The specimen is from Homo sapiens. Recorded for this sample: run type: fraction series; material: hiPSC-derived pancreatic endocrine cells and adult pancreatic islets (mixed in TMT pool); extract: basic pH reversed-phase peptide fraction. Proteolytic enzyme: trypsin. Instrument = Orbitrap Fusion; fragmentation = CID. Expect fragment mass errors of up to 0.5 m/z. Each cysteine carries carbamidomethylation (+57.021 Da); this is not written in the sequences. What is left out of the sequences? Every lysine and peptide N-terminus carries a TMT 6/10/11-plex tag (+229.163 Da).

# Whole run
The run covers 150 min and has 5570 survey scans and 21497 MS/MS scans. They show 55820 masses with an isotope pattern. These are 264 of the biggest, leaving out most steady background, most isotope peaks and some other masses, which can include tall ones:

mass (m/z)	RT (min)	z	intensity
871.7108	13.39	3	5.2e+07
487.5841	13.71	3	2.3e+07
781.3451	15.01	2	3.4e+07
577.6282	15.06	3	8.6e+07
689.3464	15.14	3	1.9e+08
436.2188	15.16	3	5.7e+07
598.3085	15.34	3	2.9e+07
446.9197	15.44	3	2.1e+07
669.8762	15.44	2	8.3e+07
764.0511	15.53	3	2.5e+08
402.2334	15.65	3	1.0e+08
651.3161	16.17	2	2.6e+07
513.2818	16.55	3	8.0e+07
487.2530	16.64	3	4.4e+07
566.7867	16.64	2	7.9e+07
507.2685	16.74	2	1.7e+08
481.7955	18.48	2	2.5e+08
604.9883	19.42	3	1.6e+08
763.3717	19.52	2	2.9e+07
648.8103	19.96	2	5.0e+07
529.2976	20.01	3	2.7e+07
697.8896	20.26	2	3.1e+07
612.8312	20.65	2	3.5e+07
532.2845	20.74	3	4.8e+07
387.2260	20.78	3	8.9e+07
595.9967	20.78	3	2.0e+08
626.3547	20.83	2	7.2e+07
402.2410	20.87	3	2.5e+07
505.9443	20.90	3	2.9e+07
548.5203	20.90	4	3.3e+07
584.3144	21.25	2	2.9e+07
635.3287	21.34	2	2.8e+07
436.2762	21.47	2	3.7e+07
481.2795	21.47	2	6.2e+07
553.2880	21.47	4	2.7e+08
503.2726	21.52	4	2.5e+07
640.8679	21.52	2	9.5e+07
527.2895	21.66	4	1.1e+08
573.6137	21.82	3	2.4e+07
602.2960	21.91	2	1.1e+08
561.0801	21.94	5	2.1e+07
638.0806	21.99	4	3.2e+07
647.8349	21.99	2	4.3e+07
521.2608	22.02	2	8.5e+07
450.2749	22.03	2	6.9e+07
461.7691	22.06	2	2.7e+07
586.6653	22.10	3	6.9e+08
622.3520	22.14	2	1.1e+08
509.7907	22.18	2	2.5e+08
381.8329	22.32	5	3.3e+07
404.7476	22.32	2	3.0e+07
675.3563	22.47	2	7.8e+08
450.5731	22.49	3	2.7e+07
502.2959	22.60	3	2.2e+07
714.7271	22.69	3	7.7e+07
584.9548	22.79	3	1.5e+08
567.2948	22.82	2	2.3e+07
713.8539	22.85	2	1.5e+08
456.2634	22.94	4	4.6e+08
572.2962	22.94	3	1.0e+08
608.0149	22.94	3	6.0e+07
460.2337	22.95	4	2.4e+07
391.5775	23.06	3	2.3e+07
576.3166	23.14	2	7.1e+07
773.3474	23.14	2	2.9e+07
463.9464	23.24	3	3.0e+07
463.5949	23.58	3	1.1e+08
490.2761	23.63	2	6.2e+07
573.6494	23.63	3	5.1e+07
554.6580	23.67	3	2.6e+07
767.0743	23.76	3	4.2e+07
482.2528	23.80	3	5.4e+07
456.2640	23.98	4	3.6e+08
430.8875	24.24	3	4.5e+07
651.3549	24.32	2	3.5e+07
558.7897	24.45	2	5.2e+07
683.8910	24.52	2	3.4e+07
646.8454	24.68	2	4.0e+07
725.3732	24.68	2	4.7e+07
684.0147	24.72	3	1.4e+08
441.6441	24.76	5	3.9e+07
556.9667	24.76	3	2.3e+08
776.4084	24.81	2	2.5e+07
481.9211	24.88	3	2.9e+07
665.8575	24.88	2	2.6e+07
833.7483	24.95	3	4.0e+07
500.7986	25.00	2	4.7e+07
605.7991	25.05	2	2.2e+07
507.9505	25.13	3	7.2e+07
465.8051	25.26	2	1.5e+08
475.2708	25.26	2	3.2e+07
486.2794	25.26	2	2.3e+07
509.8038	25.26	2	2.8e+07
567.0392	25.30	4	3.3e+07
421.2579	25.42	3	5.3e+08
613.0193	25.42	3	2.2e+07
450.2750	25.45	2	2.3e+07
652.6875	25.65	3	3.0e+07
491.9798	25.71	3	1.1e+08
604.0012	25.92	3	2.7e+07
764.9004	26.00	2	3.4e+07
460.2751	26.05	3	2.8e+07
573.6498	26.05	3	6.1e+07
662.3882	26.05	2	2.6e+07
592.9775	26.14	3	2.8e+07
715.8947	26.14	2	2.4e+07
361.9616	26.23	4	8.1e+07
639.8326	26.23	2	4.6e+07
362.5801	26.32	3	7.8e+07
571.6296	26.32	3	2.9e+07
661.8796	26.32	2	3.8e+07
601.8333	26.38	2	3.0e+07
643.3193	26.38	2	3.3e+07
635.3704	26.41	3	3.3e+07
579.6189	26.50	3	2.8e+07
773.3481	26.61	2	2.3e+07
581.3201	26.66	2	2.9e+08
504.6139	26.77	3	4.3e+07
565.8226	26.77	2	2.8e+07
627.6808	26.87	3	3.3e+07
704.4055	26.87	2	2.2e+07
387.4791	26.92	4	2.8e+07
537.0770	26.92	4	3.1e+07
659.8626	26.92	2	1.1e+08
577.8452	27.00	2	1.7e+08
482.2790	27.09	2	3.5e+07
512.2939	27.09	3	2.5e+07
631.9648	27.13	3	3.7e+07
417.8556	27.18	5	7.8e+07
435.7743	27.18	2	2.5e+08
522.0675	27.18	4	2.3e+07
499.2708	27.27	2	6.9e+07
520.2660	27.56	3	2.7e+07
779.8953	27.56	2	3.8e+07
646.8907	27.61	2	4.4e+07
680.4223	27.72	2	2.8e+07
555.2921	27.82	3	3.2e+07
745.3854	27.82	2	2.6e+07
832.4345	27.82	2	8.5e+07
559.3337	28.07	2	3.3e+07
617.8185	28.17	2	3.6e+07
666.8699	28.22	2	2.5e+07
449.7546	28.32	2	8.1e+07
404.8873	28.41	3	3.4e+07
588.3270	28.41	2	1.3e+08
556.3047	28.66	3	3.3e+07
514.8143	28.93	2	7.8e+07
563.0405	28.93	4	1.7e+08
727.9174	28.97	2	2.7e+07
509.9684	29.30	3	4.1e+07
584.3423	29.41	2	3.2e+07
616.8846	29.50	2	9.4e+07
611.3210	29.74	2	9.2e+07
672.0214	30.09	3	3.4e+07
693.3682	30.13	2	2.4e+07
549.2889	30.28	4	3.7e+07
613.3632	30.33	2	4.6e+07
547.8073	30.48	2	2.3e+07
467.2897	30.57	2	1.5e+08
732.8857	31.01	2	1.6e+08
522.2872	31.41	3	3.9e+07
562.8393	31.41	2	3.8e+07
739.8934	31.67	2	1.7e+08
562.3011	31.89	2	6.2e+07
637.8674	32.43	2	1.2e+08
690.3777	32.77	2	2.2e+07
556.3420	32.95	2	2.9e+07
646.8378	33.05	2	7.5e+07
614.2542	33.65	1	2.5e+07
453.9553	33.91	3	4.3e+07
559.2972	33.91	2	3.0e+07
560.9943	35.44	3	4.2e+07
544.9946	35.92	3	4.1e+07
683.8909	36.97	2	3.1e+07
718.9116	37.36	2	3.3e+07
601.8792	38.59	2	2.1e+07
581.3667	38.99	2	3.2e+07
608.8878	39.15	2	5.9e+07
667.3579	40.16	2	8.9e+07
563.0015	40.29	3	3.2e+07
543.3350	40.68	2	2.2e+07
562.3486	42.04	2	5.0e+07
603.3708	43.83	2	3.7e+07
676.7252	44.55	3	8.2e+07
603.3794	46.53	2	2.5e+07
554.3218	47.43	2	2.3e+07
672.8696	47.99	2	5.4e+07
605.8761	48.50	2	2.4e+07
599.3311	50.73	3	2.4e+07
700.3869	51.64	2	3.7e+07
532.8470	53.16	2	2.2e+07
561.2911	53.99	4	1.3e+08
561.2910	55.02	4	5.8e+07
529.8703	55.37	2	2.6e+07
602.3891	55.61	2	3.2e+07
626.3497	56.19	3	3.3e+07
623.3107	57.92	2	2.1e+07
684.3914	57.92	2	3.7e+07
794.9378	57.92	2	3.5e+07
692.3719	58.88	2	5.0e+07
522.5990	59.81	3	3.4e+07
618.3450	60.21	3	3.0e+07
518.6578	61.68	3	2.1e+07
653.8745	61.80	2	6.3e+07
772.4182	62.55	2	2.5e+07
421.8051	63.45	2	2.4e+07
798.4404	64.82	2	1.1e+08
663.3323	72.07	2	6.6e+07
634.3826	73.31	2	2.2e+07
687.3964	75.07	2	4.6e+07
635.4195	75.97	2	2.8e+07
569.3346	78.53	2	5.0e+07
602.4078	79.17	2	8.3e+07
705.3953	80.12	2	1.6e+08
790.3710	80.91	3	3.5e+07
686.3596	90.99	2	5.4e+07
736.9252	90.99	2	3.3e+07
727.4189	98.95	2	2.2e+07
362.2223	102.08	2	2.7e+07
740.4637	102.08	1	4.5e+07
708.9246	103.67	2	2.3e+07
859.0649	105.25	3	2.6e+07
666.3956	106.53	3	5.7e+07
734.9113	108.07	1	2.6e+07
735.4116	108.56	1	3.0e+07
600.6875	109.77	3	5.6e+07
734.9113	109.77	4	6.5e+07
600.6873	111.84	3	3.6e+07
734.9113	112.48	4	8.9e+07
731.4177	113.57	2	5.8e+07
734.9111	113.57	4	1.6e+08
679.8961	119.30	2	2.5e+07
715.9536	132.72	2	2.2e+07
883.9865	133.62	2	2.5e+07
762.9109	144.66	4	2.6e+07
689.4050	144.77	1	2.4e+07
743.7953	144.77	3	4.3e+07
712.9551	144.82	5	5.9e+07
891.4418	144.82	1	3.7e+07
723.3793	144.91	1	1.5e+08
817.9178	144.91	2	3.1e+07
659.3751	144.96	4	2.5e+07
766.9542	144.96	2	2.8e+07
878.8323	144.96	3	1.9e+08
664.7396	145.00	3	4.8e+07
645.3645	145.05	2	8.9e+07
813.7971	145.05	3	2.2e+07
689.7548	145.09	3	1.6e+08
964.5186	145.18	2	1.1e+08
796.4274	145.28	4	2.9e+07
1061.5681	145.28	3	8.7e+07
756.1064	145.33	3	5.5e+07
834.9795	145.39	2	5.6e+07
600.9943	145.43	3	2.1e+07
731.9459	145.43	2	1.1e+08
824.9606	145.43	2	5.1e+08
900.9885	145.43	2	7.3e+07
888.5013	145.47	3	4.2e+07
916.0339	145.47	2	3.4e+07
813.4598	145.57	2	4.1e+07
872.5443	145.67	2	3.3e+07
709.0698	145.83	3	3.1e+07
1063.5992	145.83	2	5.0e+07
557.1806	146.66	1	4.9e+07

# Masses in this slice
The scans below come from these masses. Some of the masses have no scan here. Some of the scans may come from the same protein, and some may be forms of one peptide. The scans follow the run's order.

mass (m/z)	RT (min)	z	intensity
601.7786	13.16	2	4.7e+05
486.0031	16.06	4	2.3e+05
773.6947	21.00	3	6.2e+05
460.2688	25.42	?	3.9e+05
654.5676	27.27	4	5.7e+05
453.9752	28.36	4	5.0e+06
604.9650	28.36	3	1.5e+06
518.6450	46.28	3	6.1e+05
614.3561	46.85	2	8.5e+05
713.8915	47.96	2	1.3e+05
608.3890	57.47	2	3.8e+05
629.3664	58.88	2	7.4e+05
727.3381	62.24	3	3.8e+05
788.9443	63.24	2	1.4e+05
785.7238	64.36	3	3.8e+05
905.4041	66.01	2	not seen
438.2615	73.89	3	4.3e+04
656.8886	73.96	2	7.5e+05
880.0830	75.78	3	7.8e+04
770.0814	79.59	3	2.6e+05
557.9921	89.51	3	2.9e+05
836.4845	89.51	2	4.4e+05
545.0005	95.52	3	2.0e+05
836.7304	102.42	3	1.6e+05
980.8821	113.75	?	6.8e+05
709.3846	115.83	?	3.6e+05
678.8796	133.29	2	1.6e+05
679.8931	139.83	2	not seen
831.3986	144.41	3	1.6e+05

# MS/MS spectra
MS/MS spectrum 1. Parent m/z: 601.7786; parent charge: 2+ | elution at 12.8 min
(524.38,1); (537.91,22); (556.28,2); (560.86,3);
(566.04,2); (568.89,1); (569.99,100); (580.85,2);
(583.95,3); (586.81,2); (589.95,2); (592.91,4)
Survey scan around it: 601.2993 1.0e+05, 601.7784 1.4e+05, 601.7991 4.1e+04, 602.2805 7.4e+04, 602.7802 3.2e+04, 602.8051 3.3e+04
Fragment matches: precursor-H2O++ = 592.91
Interpretation: GFM(ox)EM(ox)NGR (prob. 60%)
From: Lipid droplet-regulating VLDL assembly factor AUP1 (AUP1, Q9Y679), if the peptide is right

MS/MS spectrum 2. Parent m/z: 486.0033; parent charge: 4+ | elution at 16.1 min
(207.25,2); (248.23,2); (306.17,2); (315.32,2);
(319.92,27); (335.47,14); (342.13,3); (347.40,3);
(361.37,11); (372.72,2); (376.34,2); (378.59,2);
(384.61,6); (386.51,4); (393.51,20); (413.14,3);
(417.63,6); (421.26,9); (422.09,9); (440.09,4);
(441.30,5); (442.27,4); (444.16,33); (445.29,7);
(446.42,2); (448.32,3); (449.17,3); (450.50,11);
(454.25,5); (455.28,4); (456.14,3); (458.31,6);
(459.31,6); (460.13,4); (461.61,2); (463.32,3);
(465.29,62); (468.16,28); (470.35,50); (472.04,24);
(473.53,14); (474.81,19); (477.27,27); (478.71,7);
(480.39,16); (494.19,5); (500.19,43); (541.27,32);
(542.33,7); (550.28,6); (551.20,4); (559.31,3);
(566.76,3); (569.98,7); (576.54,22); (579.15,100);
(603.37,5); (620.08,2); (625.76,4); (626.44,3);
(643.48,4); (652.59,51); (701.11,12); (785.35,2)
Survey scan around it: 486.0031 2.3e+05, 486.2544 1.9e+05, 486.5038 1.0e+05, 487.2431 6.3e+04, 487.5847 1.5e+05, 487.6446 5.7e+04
Fragment matches: y3++ = 335.47 | y5++ = 421.26 | y9++ = 652.59 | y10++ = 701.11 | y11+++ = 500.19 | b2 = 444.16 | b3 = 541.27 | b4++ = 319.92 | b5 = 785.35 | b6++ = 422.09 | y8++ or b9++ = 579.15 | b2 M+1 = 445.29 | b3 M+1 = 542.33
Interpretation: VDPPM(ox)GEEGN(deam)HKR (prob. 80%); alternatively VDPP(ox)MGEEGN(deam)HKR (prob. 10%)
Localization is not certain.
From: La-related protein 1 (LARP1, Q6PKG0)

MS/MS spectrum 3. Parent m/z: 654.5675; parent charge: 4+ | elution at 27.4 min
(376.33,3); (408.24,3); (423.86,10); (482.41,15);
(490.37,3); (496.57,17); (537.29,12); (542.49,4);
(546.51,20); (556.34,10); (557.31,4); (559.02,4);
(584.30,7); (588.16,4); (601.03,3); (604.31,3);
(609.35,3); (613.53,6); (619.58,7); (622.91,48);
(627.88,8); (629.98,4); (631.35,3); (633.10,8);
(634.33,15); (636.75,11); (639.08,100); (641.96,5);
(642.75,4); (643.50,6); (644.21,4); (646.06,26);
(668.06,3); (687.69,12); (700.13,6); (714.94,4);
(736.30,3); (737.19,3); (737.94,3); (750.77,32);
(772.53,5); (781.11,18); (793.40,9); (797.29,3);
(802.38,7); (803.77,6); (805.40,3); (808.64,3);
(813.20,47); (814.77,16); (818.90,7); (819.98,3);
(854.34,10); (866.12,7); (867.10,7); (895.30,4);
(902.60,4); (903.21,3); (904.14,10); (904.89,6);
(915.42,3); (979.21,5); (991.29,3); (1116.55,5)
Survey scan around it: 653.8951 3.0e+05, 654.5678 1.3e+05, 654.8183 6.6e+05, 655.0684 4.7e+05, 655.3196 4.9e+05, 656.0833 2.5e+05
Fragment matches: y5 = 604.31 | y9 = 1116.55 | y11++ = 622.91 | y15++ = 813.20 | b4 = 556.34 | b7 = 797.29 | b8 = 854.34 | b9 = 991.29 | b9++ = 496.57 | b14++ = 714.94 | b15++ = 750.77 | b16++ = 818.90 | b16+++ = 546.51 | b4 M+1 = 557.31
Interpretation: ASPAPGSGHPEGPGAHLDM(ox)NSLDR (prob. 99%)
From: Mitochondrial import receptor subunit TOM70 (TOMM70, O94826)

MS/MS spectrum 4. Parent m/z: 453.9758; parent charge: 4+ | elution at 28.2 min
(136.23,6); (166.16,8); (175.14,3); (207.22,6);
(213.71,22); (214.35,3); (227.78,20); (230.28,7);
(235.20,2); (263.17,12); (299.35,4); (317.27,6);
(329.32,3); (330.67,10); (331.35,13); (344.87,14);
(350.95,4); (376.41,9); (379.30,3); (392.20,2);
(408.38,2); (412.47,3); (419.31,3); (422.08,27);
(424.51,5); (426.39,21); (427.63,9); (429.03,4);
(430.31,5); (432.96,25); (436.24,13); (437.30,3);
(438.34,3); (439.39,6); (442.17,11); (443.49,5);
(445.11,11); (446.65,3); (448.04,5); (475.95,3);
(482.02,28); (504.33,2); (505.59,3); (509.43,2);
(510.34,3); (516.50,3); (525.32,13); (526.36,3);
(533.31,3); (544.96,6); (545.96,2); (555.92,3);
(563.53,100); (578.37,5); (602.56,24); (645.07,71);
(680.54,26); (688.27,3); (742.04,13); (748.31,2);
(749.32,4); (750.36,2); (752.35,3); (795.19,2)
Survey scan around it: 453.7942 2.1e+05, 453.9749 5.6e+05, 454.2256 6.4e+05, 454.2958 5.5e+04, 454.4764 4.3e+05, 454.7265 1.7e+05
Fragment matches: y1 = 175.14 | y2 = 331.35 | y7++ = 482.02 | y8++ = 563.53 | y9++ = 645.07 | y10++ = 680.54 | b1 = 317.27 | b2++ = 227.78 | b3 = 525.32 | b3++ = 263.17 | b4 = 688.27 | b4++ = 344.87 | b6++ = 475.95 | b7++ = 555.92 | b10++ = 742.04 | b2-H2O = 436.24 | b5++ or a2 = 426.39 | immonium Y = 136.23 | b2-H2O M+1 = 437.30 | b3 M+1 = 526.36
Interpretation: SHAYYVCAWDRR (prob. 99%)
From: Myeloid-associated differentiation marker (MYADM, Q96S97)

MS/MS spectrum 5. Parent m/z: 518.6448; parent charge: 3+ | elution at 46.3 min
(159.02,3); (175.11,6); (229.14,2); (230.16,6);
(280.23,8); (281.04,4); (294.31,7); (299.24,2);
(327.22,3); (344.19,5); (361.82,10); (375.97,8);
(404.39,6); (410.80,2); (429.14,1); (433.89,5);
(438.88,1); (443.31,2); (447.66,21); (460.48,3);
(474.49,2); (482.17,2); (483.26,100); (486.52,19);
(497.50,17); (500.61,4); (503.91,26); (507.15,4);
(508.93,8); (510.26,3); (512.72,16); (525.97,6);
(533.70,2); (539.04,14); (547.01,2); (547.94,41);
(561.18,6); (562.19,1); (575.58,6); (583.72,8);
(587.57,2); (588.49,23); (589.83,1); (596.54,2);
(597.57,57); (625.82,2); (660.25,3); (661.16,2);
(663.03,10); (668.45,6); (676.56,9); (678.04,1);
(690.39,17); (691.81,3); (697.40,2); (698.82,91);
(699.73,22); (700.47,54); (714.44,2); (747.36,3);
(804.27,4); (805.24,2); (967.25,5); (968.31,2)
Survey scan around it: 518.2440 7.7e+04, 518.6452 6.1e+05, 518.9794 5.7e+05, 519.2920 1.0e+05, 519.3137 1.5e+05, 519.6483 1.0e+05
Fragment matches: y1 = 175.11 | y4 = 561.18 | y5 = 660.25 | y6 = 747.36 | b1 = 587.57 | b1++ = 294.31 | b2++ = 375.97 | b3++ = 404.39 | b4++ = 447.66 | b5++ = 497.50 | b6++ = 547.94 | b7++ = 597.57 | b8++ = 690.39 | y2-NH3 = 344.19 | b6-H2O++ = 539.04 | b7-H2O++ = 588.49 | precursor-H2O+++ = 512.72 | immonium W = 159.02 | y4 M+1 = 562.19 | y5 M+1 = 661.16
Interpretation: KYGSVTVWR (prob. 99%)
From: Serine/threonine-protein phosphatase 4 catalytic subunit (PPP4C, P60510)

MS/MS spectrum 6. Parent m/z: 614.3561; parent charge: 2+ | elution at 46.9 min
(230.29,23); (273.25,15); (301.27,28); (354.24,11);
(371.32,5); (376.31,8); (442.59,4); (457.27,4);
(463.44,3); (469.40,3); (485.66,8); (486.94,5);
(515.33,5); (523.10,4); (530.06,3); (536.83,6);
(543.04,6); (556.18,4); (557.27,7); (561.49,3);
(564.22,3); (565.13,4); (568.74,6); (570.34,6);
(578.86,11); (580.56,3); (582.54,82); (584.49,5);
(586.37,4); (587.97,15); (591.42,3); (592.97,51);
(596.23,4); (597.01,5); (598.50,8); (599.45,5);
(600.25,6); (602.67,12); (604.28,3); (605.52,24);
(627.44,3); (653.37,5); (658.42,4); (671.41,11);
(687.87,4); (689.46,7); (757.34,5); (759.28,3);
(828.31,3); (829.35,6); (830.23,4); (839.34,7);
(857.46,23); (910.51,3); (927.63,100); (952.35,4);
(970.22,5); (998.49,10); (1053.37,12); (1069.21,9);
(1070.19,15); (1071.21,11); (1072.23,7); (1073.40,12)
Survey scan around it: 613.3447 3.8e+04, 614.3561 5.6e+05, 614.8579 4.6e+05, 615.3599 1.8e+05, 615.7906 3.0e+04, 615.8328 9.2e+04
Fragment matches: y3 = 371.32 | y4 = 557.27 | y5 = 658.42 | y6 = 759.28 | y8 = 927.63 | b1 = 301.27 | b3 = 469.40 | b4 = 570.34 | b5 = 671.41 | b6 = 857.46 | b8 = 1053.37 | y3-NH3 = 354.24 | y8-NH3 = 910.51 | b5-H2O = 653.37 | b6-H2O = 839.34 | a1 = 273.25 | precursor-H2O++ = 605.52
Interpretation: APATTWPVR (prob. 99%)
From: Armadillo repeat-containing X-linked protein 1 (ARMCX1, Q9P291)

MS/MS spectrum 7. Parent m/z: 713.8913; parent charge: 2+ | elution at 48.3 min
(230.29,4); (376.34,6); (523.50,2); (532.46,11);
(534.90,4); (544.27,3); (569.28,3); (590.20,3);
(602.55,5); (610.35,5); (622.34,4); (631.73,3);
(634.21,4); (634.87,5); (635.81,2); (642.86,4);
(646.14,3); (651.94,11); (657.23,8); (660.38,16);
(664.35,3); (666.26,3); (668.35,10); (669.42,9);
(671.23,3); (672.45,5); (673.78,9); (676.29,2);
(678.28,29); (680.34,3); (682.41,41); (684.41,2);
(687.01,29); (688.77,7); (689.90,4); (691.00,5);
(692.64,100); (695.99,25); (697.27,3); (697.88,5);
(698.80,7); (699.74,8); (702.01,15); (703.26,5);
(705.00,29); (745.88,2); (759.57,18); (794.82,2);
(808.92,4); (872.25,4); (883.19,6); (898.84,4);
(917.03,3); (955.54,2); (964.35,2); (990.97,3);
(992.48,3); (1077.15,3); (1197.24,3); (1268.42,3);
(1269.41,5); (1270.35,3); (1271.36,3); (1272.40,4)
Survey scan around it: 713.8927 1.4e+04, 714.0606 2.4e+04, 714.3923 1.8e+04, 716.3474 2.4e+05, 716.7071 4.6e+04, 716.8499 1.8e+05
Fragment matches: y1 = 376.34 | y3 = 610.35 | b3 = 544.27 | b6 = 964.35 | a4 = 676.29 | precursor-H2O++ = 705.00
Interpretation: GQECIFSK (prob. 55%)
From: Protein LRATD1 (LRATD1, Q96KN4), if the peptide is right

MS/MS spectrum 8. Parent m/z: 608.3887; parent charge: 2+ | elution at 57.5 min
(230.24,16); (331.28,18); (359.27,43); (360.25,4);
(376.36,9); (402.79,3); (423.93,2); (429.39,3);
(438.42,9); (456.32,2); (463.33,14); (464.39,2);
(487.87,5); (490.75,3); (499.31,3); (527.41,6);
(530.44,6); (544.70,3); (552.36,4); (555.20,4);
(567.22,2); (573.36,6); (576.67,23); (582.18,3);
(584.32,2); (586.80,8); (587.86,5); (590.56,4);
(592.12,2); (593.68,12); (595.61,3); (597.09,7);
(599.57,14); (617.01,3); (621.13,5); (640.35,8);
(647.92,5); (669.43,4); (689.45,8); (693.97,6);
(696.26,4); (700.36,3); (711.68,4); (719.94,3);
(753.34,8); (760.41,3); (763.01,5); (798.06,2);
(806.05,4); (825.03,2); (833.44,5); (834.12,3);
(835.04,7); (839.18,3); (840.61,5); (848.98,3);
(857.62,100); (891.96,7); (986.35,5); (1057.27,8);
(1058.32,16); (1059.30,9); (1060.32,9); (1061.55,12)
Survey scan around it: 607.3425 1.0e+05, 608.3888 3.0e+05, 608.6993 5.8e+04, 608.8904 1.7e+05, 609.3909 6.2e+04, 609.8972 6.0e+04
Fragment matches: y1 = 376.36 | y2 = 463.33 | y3 = 576.67 | y4 = 689.45 | y6 = 857.62 | b1 = 359.27 | b2 = 456.32 | b3 = 527.41 | b4 = 640.35 | b2-H2O = 438.42 | a1 = 331.28 | a3 = 499.31 | precursor-H2O++ = 599.57 | b1 M+1 = 360.25 | y2 M+1 = 464.39
Interpretation: EPALLSK (prob. 99%)
From: Helicase-like transcription factor (HLTF, Q14527)

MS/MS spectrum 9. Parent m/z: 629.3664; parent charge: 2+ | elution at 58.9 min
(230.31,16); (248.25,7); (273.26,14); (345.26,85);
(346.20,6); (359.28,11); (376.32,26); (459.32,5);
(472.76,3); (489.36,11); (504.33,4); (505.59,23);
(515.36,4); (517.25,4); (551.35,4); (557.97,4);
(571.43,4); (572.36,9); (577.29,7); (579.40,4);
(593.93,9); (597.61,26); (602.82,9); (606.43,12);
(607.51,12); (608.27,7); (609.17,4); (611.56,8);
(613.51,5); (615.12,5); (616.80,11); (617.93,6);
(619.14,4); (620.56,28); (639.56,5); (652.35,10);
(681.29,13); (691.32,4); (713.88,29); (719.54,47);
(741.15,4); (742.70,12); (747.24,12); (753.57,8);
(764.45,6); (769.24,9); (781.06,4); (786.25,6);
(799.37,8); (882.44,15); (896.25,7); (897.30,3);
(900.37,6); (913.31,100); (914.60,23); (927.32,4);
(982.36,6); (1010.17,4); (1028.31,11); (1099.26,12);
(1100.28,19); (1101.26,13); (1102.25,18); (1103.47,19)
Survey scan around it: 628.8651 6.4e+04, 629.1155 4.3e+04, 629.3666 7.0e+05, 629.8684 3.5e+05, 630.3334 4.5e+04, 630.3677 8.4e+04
Fragment matches: nothing assigned
Interpretation: unassigned

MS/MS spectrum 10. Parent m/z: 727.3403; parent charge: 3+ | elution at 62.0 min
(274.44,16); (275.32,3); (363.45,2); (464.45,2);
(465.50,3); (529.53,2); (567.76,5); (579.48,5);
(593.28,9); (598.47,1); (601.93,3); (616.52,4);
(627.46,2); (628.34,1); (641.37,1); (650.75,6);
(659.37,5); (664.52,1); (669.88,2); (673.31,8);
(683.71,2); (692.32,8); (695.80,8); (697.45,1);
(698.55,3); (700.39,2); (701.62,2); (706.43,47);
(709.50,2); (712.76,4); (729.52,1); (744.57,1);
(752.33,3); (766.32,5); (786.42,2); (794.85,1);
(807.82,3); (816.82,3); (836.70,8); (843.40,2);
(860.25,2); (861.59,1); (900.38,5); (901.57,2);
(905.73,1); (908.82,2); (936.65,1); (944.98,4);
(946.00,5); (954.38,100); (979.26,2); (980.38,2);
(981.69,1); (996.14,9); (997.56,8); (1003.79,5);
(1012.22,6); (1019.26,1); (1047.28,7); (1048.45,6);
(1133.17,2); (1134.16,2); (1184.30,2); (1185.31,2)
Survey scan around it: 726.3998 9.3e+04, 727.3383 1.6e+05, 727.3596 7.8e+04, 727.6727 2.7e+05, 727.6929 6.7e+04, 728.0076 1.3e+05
Fragment matches: y2 = 274.44 | y6 = 836.70 | b4 = 616.52 | b10++ = 593.28 | b12++ = 766.32 | b13++ = 816.82 | b15++ = 954.38 | b16++ = 1003.79
Interpretation: NANSLGGGFHCWTCDVR (prob. 99%)
From: Glycine amidinotransferase, mitochondrial (GATM, P50440)

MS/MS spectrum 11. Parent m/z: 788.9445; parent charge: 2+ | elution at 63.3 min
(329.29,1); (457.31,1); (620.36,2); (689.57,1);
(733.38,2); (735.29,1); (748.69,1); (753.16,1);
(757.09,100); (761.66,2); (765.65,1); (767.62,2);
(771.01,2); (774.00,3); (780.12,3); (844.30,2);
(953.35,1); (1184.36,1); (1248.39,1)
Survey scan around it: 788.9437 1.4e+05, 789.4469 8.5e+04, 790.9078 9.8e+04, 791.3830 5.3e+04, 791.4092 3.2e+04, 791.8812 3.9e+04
Fragment matches: b4 = 733.38 | precursor-H2O++ = 780.12
Interpretation: VQYLGYTM(ox)K (prob. 90%)
From: Terminal uridylyltransferase 4 (TUT4, Q5TAX3)

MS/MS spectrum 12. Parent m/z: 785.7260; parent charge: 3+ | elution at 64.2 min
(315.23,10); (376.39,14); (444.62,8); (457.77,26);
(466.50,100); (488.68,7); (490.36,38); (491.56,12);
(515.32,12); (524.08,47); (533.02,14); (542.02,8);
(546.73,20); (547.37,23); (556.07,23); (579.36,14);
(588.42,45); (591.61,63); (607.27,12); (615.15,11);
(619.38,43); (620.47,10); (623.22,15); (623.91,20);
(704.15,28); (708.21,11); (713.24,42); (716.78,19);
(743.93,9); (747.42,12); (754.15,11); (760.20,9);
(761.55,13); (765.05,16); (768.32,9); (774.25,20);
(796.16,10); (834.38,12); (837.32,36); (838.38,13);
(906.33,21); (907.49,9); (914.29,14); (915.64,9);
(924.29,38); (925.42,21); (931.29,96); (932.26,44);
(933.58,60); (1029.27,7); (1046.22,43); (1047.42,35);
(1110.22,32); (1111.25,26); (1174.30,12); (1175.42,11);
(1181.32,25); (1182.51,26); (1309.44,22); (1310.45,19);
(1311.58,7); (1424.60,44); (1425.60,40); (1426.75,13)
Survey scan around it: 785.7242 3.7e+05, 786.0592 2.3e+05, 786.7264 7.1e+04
Fragment matches: y2 = 490.36 | y3 = 619.38 | y4 = 747.42 | y5 = 834.38 | y6 = 931.29 | y7 = 1046.22 | y8 = 1174.30 | y9++ = 623.22 | y10++ = 716.78 | y11++ = 760.20 | b3 = 607.27 | b4 = 708.21 | b5 = 837.32 | b6 = 924.29 | b7 = 1110.22 | b8 = 1181.32 | b8++ = 591.61 | b9 = 1309.44 | b10 = 1424.60 | b10++ = 713.24 | b11++ = 761.55 | b14++ = 933.58 | y6-NH3 = 914.29 | y7-NH3 = 1029.27 | b6-H2O = 906.33 | y3 M+1 = 620.47 | b5 M+1 = 838.38 | b6-H2O M+1 = 907.49 | b6 M+1 = 925.42 | y6 M+1 = 932.26 | b7 M+1 = 1111.25 | y8 M+1 = 1175.42 | b9 M+1 = 1310.45 | b10 M+1 = 1425.60
Interpretation: DVYTESWAQDPSQENK (prob. 99%)
From: Bile salt-activated lipase (CEL, P19835)

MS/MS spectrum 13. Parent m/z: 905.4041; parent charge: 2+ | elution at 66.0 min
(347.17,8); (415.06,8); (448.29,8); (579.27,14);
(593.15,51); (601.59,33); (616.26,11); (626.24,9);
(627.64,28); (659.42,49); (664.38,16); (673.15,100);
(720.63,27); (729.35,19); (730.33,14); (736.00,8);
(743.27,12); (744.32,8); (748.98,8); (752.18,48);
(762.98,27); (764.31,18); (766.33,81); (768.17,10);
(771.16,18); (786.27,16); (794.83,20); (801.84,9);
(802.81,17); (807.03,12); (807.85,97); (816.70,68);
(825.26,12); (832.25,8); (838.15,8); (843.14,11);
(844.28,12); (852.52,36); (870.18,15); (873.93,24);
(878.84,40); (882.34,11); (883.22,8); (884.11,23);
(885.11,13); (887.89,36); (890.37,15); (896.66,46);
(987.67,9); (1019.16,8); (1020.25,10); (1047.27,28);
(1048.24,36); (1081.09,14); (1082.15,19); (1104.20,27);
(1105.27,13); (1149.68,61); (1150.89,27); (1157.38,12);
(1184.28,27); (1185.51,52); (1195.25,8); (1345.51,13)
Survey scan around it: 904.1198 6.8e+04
Fragment matches: y4 = 626.24 | y5 = 762.98 | y9 = 1081.09 | b2 = 415.06 | b4 = 616.26 | b5 = 729.35 | b6 = 786.27 | b7 = 843.14 | b9 = 1047.27 | b10 = 1184.28 | b6-H2O = 768.17 | b7-H2O = 825.26 | b8-H2O = 882.34 | precursor-H2O++ = 896.66
Interpretation: NANSLGGGFHCWTC (prob. 99%)
From: Glycine amidinotransferase, mitochondrial (GATM, P50440)

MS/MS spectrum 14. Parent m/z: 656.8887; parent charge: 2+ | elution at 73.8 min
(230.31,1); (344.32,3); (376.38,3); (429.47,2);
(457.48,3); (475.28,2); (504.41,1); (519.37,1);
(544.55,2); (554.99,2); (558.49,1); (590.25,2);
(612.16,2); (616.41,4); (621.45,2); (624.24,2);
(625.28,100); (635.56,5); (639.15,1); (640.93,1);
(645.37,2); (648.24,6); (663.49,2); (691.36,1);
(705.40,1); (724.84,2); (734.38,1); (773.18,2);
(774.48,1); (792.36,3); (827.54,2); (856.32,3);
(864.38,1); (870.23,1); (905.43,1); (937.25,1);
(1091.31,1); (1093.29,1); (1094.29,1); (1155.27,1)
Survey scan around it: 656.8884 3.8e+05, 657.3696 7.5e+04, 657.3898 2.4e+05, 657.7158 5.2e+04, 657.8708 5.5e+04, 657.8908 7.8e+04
Fragment matches: y1 = 376.38 | y2 = 475.28 | y5 = 856.32 | b1 = 344.32 | precursor-H2O++ = 648.24
Interpretation: NISFM(ox)VK (prob. 85%)
From: Disintegrin and metalloproteinase domain-containing protein 10 (ADAM10, O14672)

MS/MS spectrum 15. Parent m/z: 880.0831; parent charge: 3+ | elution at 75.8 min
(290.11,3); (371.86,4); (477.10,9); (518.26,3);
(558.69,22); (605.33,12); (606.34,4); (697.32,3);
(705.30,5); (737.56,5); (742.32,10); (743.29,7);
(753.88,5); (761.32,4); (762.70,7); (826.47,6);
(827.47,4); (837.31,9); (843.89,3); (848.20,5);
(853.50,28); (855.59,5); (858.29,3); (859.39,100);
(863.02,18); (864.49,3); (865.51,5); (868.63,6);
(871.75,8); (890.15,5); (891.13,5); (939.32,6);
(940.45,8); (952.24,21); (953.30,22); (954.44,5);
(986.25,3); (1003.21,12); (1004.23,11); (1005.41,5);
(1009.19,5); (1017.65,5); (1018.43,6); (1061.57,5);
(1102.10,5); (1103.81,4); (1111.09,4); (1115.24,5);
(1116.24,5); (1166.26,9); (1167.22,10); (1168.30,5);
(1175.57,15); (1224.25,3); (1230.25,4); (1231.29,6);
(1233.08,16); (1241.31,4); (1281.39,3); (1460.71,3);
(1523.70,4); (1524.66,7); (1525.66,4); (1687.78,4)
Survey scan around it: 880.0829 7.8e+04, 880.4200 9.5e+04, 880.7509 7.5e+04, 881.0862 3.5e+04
Fragment matches: y2 = 290.11 | y5 = 605.33 | y6 = 742.32 | y8 = 952.24 | y8++ = 477.10 | y9 = 1115.24 | y9++ = 558.69 | y10 = 1230.25 | y15++ = 939.32 | b5 = 761.32 | b6 = 890.15 | b7 = 1003.21 | b8 = 1166.26 | b12++ = 843.89 | y7-H2O = 837.31 | y5 M+1 = 606.34
Interpretation: PTM(ox)ADELYNQDYPIHSVEDR (prob. 80%); alternatively P(ox)TMADELYNQDYPIHSVEDR (prob. 20%)
Localization is not certain.
From: Glycine amidinotransferase, mitochondrial (GATM, P50440)

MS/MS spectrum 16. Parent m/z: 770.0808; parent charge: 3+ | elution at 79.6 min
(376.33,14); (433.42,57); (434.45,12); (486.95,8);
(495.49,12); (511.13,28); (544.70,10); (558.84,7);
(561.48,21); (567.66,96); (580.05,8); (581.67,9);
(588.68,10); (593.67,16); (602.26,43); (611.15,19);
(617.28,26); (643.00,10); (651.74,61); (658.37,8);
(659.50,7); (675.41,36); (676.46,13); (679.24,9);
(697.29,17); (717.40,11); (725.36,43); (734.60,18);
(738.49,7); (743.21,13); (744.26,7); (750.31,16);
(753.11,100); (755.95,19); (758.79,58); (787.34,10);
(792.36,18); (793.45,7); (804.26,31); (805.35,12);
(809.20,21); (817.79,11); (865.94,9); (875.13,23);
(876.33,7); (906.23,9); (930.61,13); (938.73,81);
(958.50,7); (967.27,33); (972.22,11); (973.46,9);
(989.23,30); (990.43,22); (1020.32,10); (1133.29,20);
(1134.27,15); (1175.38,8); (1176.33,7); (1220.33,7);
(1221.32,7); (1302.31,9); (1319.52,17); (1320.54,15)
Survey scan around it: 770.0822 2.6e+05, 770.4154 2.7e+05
Fragment matches: y1 = 376.33 | y2 = 433.42 | y4 = 675.41 | y5 = 804.26 | y6 = 875.13 | y8++ = 544.70 | y9 = 1175.38 | y9++ = 588.68 | y12++ = 758.79 | b4 = 679.24 | b5 = 792.36 | b6 = 906.23 | b7 = 1020.32 | b8 = 1133.29 | b8++ = 567.66 | b9 = 1220.33 | b9++ = 611.15 | b10 = 1319.52 | b11++ = 717.40 | b12++ = 753.11 | b13++ = 817.79 | b15++ = 938.73 | b16++ = 967.27 | y5-NH3 = 787.34 | y7 or y16++ = 989.23 | y2 M+1 = 434.45 | y4 M+1 = 676.46 | b5 M+1 = 793.45 | y5 M+1 = 805.35 | y6 M+1 = 876.33 | b8 M+1 = 1134.27 | y9 M+1 = 1176.33 | b10 M+1 = 1320.54
Interpretation: TYNALNNLSVNAENQGK (prob. 99%)
From: Armadillo repeat-containing X-linked protein 1 (ARMCX1, Q9P291)

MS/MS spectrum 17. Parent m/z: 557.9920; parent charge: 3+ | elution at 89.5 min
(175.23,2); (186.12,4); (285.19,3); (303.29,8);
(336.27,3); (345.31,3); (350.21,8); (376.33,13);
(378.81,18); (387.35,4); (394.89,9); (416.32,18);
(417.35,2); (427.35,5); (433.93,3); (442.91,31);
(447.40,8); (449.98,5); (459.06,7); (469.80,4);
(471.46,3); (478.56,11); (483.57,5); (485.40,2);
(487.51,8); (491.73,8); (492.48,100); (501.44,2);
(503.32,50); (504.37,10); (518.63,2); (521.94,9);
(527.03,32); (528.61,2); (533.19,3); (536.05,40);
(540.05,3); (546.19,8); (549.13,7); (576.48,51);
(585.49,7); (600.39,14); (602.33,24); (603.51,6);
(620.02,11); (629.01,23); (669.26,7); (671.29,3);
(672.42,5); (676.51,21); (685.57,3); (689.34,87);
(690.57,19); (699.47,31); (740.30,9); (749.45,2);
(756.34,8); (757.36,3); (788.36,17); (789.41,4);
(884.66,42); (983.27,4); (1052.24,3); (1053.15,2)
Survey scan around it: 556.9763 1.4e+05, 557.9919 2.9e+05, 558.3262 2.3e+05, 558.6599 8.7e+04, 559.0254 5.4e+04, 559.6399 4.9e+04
Fragment matches: y1 = 175.23 | y2 = 303.29 | y3 = 416.32 | y4 = 503.32 | y5 = 602.33 | y6 = 689.34 | y6++ = 345.31 | y7 = 788.36 | y7++ = 394.89 | y8++ = 459.06 | y9++ = 487.51 | b2 = 471.46 | b3 = 600.39 | b4 = 699.47 | b4++ = 350.21 | b5 = 756.34 | b5++ = 378.81 | b6 = 884.66 | b6++ = 442.91 | b7++ = 492.48 | b8++ = 536.05 | b10++ = 629.01 | b11++ = 685.57 | b12++ = 749.45 | y2-H2O = 285.19 | y4-H2O = 485.40 | y9-H2O++ = 478.56 | b8-H2O++ = 527.03 | b9-H2O++ = 576.48 | b10-H2O++ = 620.02 | b11-H2O++ = 676.51 | y3 M+1 = 417.35 | y4 M+1 = 504.37 | y5 M+1 = 603.51 | b5 M+1 = 757.36 | y7 M+1 = 789.41
Interpretation: LQEVGQVSVSLQR (prob. 99%)
From: Integrin alpha-V (ITGAV, P06756)

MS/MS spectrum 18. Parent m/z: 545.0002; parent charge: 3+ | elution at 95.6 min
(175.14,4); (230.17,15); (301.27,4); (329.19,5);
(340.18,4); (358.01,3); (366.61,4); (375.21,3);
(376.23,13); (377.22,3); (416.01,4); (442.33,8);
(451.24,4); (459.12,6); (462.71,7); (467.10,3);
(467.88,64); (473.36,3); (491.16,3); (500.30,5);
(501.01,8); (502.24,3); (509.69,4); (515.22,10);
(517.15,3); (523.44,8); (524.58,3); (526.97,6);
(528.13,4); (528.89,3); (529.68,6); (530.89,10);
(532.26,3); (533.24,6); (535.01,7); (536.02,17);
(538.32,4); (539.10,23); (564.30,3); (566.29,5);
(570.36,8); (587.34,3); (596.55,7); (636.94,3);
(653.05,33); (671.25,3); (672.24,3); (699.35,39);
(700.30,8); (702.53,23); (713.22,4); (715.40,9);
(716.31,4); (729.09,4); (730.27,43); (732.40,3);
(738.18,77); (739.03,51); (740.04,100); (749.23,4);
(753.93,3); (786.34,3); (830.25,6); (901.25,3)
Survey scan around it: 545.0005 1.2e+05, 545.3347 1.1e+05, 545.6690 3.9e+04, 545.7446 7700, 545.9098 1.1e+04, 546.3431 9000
Fragment matches: y1 = 175.14 | y4 = 732.40 | y6++ = 467.88 | y9++ = 653.05 | b1 = 329.19 | b2 = 442.33 | b3 = 570.36 | b4 = 699.35 | b9++ = 730.27 | y2-NH3 = 515.22 | y4-NH3 = 715.40 | a1 = 301.27 | precursor-H2O+++ = 539.10 | b4 M+1 = 700.30 | y4-NH3 M+1 = 716.31
Interpretation: VLQEMASLKR (prob. 99%)
From: Putative ATP-dependent RNA helicase DHX57 (DHX57, Q6P158)

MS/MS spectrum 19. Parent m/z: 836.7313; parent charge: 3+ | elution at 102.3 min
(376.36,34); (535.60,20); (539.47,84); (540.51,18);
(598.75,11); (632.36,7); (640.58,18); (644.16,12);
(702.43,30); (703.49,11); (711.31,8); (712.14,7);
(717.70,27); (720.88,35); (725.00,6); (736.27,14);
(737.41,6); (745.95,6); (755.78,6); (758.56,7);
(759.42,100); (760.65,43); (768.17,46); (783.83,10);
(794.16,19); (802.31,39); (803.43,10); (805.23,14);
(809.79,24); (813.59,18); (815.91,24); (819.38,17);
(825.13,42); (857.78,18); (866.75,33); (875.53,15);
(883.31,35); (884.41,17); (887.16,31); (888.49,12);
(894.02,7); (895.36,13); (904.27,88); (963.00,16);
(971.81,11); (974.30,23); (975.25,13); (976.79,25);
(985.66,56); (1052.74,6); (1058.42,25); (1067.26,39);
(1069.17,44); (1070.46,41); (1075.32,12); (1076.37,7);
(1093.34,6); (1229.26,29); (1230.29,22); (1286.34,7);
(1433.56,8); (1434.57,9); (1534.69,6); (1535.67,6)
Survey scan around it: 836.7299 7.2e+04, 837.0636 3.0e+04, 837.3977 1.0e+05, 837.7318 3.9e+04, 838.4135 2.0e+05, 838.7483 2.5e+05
Fragment matches: y1 = 376.36 | y2 = 539.47 | y3 = 702.43 | y4 = 759.42 | y6 = 974.30 | y7 = 1075.32 | y9++ = 640.58 | y11++ = 813.59 | y15++ = 1069.17 | b5 = 736.27 | b6 = 883.31 | b8 = 1229.26 | b9 = 1286.34 | b9++ = 644.16 | b10 = 1433.56 | b10++ = 717.70 | b11 = 1534.69 | b11++ = 768.17 | b13++ = 875.53 | b14++ = 904.27 | b15++ = 985.66 | b16++ = 1067.26 | y10-H2O++ = 711.31 | b11-H2O++ = 758.56 | b12-H2O++ = 802.31 | y12++ or y5 = 887.16 | y2 M+1 = 540.51 | y3 M+1 = 703.49 | b5 M+1 = 737.41 | b6 M+1 = 884.41 | y6 M+1 = 975.25 | y7 M+1 = 1076.37 | b8 M+1 = 1230.29 | b10 M+1 = 1434.57 | b11 M+1 = 1535.67
Interpretation: AAYSNFWCGM(ox)TSQGYYK (prob. 99%)
From: Procollagen galactosyltransferase 1 (COLGALT1, Q8NBJ5)

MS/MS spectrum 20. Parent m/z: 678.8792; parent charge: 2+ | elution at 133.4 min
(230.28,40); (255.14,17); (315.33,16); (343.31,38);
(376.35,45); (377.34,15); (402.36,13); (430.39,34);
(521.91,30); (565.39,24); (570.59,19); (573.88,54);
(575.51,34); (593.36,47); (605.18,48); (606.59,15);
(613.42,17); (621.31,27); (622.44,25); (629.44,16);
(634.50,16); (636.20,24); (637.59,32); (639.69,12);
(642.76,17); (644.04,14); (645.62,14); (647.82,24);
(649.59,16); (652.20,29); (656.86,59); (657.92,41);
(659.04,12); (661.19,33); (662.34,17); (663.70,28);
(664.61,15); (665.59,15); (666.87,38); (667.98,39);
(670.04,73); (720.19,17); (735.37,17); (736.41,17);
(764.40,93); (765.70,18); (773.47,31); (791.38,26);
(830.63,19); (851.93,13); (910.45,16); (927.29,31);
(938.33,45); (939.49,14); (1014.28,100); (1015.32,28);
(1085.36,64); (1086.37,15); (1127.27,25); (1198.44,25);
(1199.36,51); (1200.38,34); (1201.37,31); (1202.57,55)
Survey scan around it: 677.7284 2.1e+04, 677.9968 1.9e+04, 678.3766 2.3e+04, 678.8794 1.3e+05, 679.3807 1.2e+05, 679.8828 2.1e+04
Fragment matches: y6 = 764.40 | y7 = 927.29 | y8 = 1014.28 | b1 = 343.31 | b3 = 593.36 | b5 = 791.38 | b6 = 938.33 | b7 = 1085.36 | precursor-H2O++ = 670.04 | b6 M+1 = 939.49 | y8 M+1 = 1015.32 | b7 M+1 = 1086.37
Interpretation: LSYPTFFPR (prob. 99%)
From: Helicase-like transcription factor (HLTF, Q14527)

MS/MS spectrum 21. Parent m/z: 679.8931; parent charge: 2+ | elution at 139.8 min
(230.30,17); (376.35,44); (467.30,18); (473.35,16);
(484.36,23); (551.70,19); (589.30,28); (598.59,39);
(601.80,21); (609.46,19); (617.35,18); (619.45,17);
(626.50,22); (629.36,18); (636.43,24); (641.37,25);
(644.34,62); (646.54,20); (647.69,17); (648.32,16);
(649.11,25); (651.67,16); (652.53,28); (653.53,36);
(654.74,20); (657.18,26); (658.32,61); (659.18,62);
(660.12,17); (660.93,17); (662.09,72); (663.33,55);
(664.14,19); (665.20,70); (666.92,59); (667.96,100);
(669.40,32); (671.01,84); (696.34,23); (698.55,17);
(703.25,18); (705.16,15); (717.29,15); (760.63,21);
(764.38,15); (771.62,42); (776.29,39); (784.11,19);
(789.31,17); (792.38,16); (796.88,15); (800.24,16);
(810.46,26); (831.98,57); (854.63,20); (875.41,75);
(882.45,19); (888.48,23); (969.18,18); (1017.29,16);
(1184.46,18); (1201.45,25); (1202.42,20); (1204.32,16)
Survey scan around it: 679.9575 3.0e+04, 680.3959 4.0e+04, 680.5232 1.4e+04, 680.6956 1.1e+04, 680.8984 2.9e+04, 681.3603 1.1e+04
Fragment matches: y4 = 484.36 | y6 = 696.34 | y7 = 882.45 | b4 = 776.29 | b5 = 875.41 | b8 = 1184.46 | y4-NH3 = 467.30 | precursor-H2O++ = 671.01
Interpretation: CSWLVPLVR (prob. 75%)
From: Neurobeachin-like protein 2 (NBEAL2, Q6ZNJ1), if the peptide is right

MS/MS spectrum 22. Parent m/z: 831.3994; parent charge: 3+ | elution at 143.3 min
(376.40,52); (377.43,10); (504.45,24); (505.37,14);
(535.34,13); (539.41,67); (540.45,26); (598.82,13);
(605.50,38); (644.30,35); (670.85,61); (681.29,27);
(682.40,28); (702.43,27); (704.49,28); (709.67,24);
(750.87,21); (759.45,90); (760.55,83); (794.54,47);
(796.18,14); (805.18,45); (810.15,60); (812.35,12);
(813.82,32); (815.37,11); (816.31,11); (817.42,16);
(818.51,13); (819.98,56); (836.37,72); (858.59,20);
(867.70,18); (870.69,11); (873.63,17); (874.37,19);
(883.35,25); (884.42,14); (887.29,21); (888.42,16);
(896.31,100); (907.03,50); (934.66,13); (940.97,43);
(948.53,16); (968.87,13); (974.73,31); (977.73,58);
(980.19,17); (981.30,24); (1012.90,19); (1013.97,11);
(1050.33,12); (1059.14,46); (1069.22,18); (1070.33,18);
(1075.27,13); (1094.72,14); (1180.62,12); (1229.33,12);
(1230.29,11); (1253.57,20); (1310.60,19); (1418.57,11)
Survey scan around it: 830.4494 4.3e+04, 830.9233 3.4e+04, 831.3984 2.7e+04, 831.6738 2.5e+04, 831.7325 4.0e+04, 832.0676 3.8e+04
Compared with scan 19, this peptide measures about 16.00 Da lighter. Recurring here: that scan's b6, y1, y2, y3, y4 and y6. Moved by the same mass, divided by the ion's charge: scan 19's b10++ to 709.67, b13++ to 867.70, b14++ to 896.31, b15++ to 977.73, b16++ to 1059.14.
Fragment matches: y1 = 376.40 | y2 = 539.41 | y3 = 702.43 | y4 = 759.45 | y6 = 974.73 | y11++ = 805.18 | b3 = 535.34 | b6 = 883.35 | b10++ = 709.67 | b13++ = 867.70 | b14++ = 896.31 | b15++ = 977.73 | b16++ = 1059.14 | b11-H2O++ = 750.87 | b12-H2O++ = 794.54 | b13-H2O++ = 858.59 | y1 M+1 = 377.43 | y2 M+1 = 540.45 | b6 M+1 = 884.42
Interpretation: AAYSNFWCGMTSQGYYK (prob. 99%)
From: Procollagen galactosyltransferase 1 (COLGALT1, Q8NBJ5)

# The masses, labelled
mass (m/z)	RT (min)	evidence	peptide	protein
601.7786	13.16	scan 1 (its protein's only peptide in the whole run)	GFM(ox)EM(ox)NGR (uncertain)	AUP1, if the peptide is right (rests on one peptide)
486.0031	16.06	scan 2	VDPPM(ox)GEEGN(deam)HKR (site uncertain)	LARP1
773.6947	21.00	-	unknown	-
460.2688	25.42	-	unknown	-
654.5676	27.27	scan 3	ASPAPGSGHPEGPGAHLDM(ox)NSLDR	TOMM70
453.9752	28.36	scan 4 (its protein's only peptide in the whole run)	SHAYYVCAWDRR	MYADM (rests on one peptide)
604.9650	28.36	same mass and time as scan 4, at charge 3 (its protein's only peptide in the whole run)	SHAYYVCAWDRR	MYADM (rests on one peptide)
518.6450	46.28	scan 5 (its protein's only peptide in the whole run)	KYGSVTVWR	PPP4C (rests on one peptide)
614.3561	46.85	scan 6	APATTWPVR	ARMCX1
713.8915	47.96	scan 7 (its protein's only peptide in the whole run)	GQECIFSK (uncertain)	LRATD1, if the peptide is right (rests on one peptide)
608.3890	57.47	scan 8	EPALLSK	HLTF
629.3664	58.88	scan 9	unknown	-
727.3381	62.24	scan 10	NANSLGGGFHCWTCDVR	GATM
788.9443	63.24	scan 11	VQYLGYTM(ox)K	TUT4
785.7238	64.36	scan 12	DVYTESWAQDPSQENK	CEL
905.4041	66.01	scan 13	NANSLGGGFHCWTC	GATM
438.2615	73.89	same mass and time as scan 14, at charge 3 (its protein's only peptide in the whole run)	NISFM(ox)VK	ADAM10 (rests on one peptide)
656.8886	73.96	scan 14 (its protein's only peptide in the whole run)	NISFM(ox)VK	ADAM10 (rests on one peptide)
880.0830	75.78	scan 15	PTM(ox)ADELYNQDYPIHSVEDR (site uncertain)	GATM
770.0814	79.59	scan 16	TYNALNNLSVNAENQGK	ARMCX1
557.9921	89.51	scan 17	LQEVGQVSVSLQR	ITGAV
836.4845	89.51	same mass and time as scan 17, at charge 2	LQEVGQVSVSLQR	ITGAV
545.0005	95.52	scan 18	VLQEMASLKR	DHX57
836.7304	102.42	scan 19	AAYSNFWCGM(ox)TSQGYYK	COLGALT1
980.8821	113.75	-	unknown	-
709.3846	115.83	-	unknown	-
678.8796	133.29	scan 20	LSYPTFFPR	HLTF
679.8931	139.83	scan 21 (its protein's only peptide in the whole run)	CSWLVPLVR (uncertain)	NBEAL2, if the peptide is right (rests on one peptide)
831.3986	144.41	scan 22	AAYSNFWCGMTSQGYYK	COLGALT1

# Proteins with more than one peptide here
- Scans 6 and 16: 2 peptides of Armadillo repeat-containing X-linked protein 1 (ARMCX1, Q9P291). These scans cover residues 180-188 and 267-283 of its 453 residues.
- Scans 8 and 20: 2 peptides of Helicase-like transcription factor (HLTF, Q14527). These scans cover residues 28-36 and 517-523 of its 1009 residues.
- Scans 10, 13 and 15: 3 peptides of Glycine amidinotransferase, mitochondrial (GATM, P50440). These scans cover residues 216-235 and 397-413 of its 423 residues.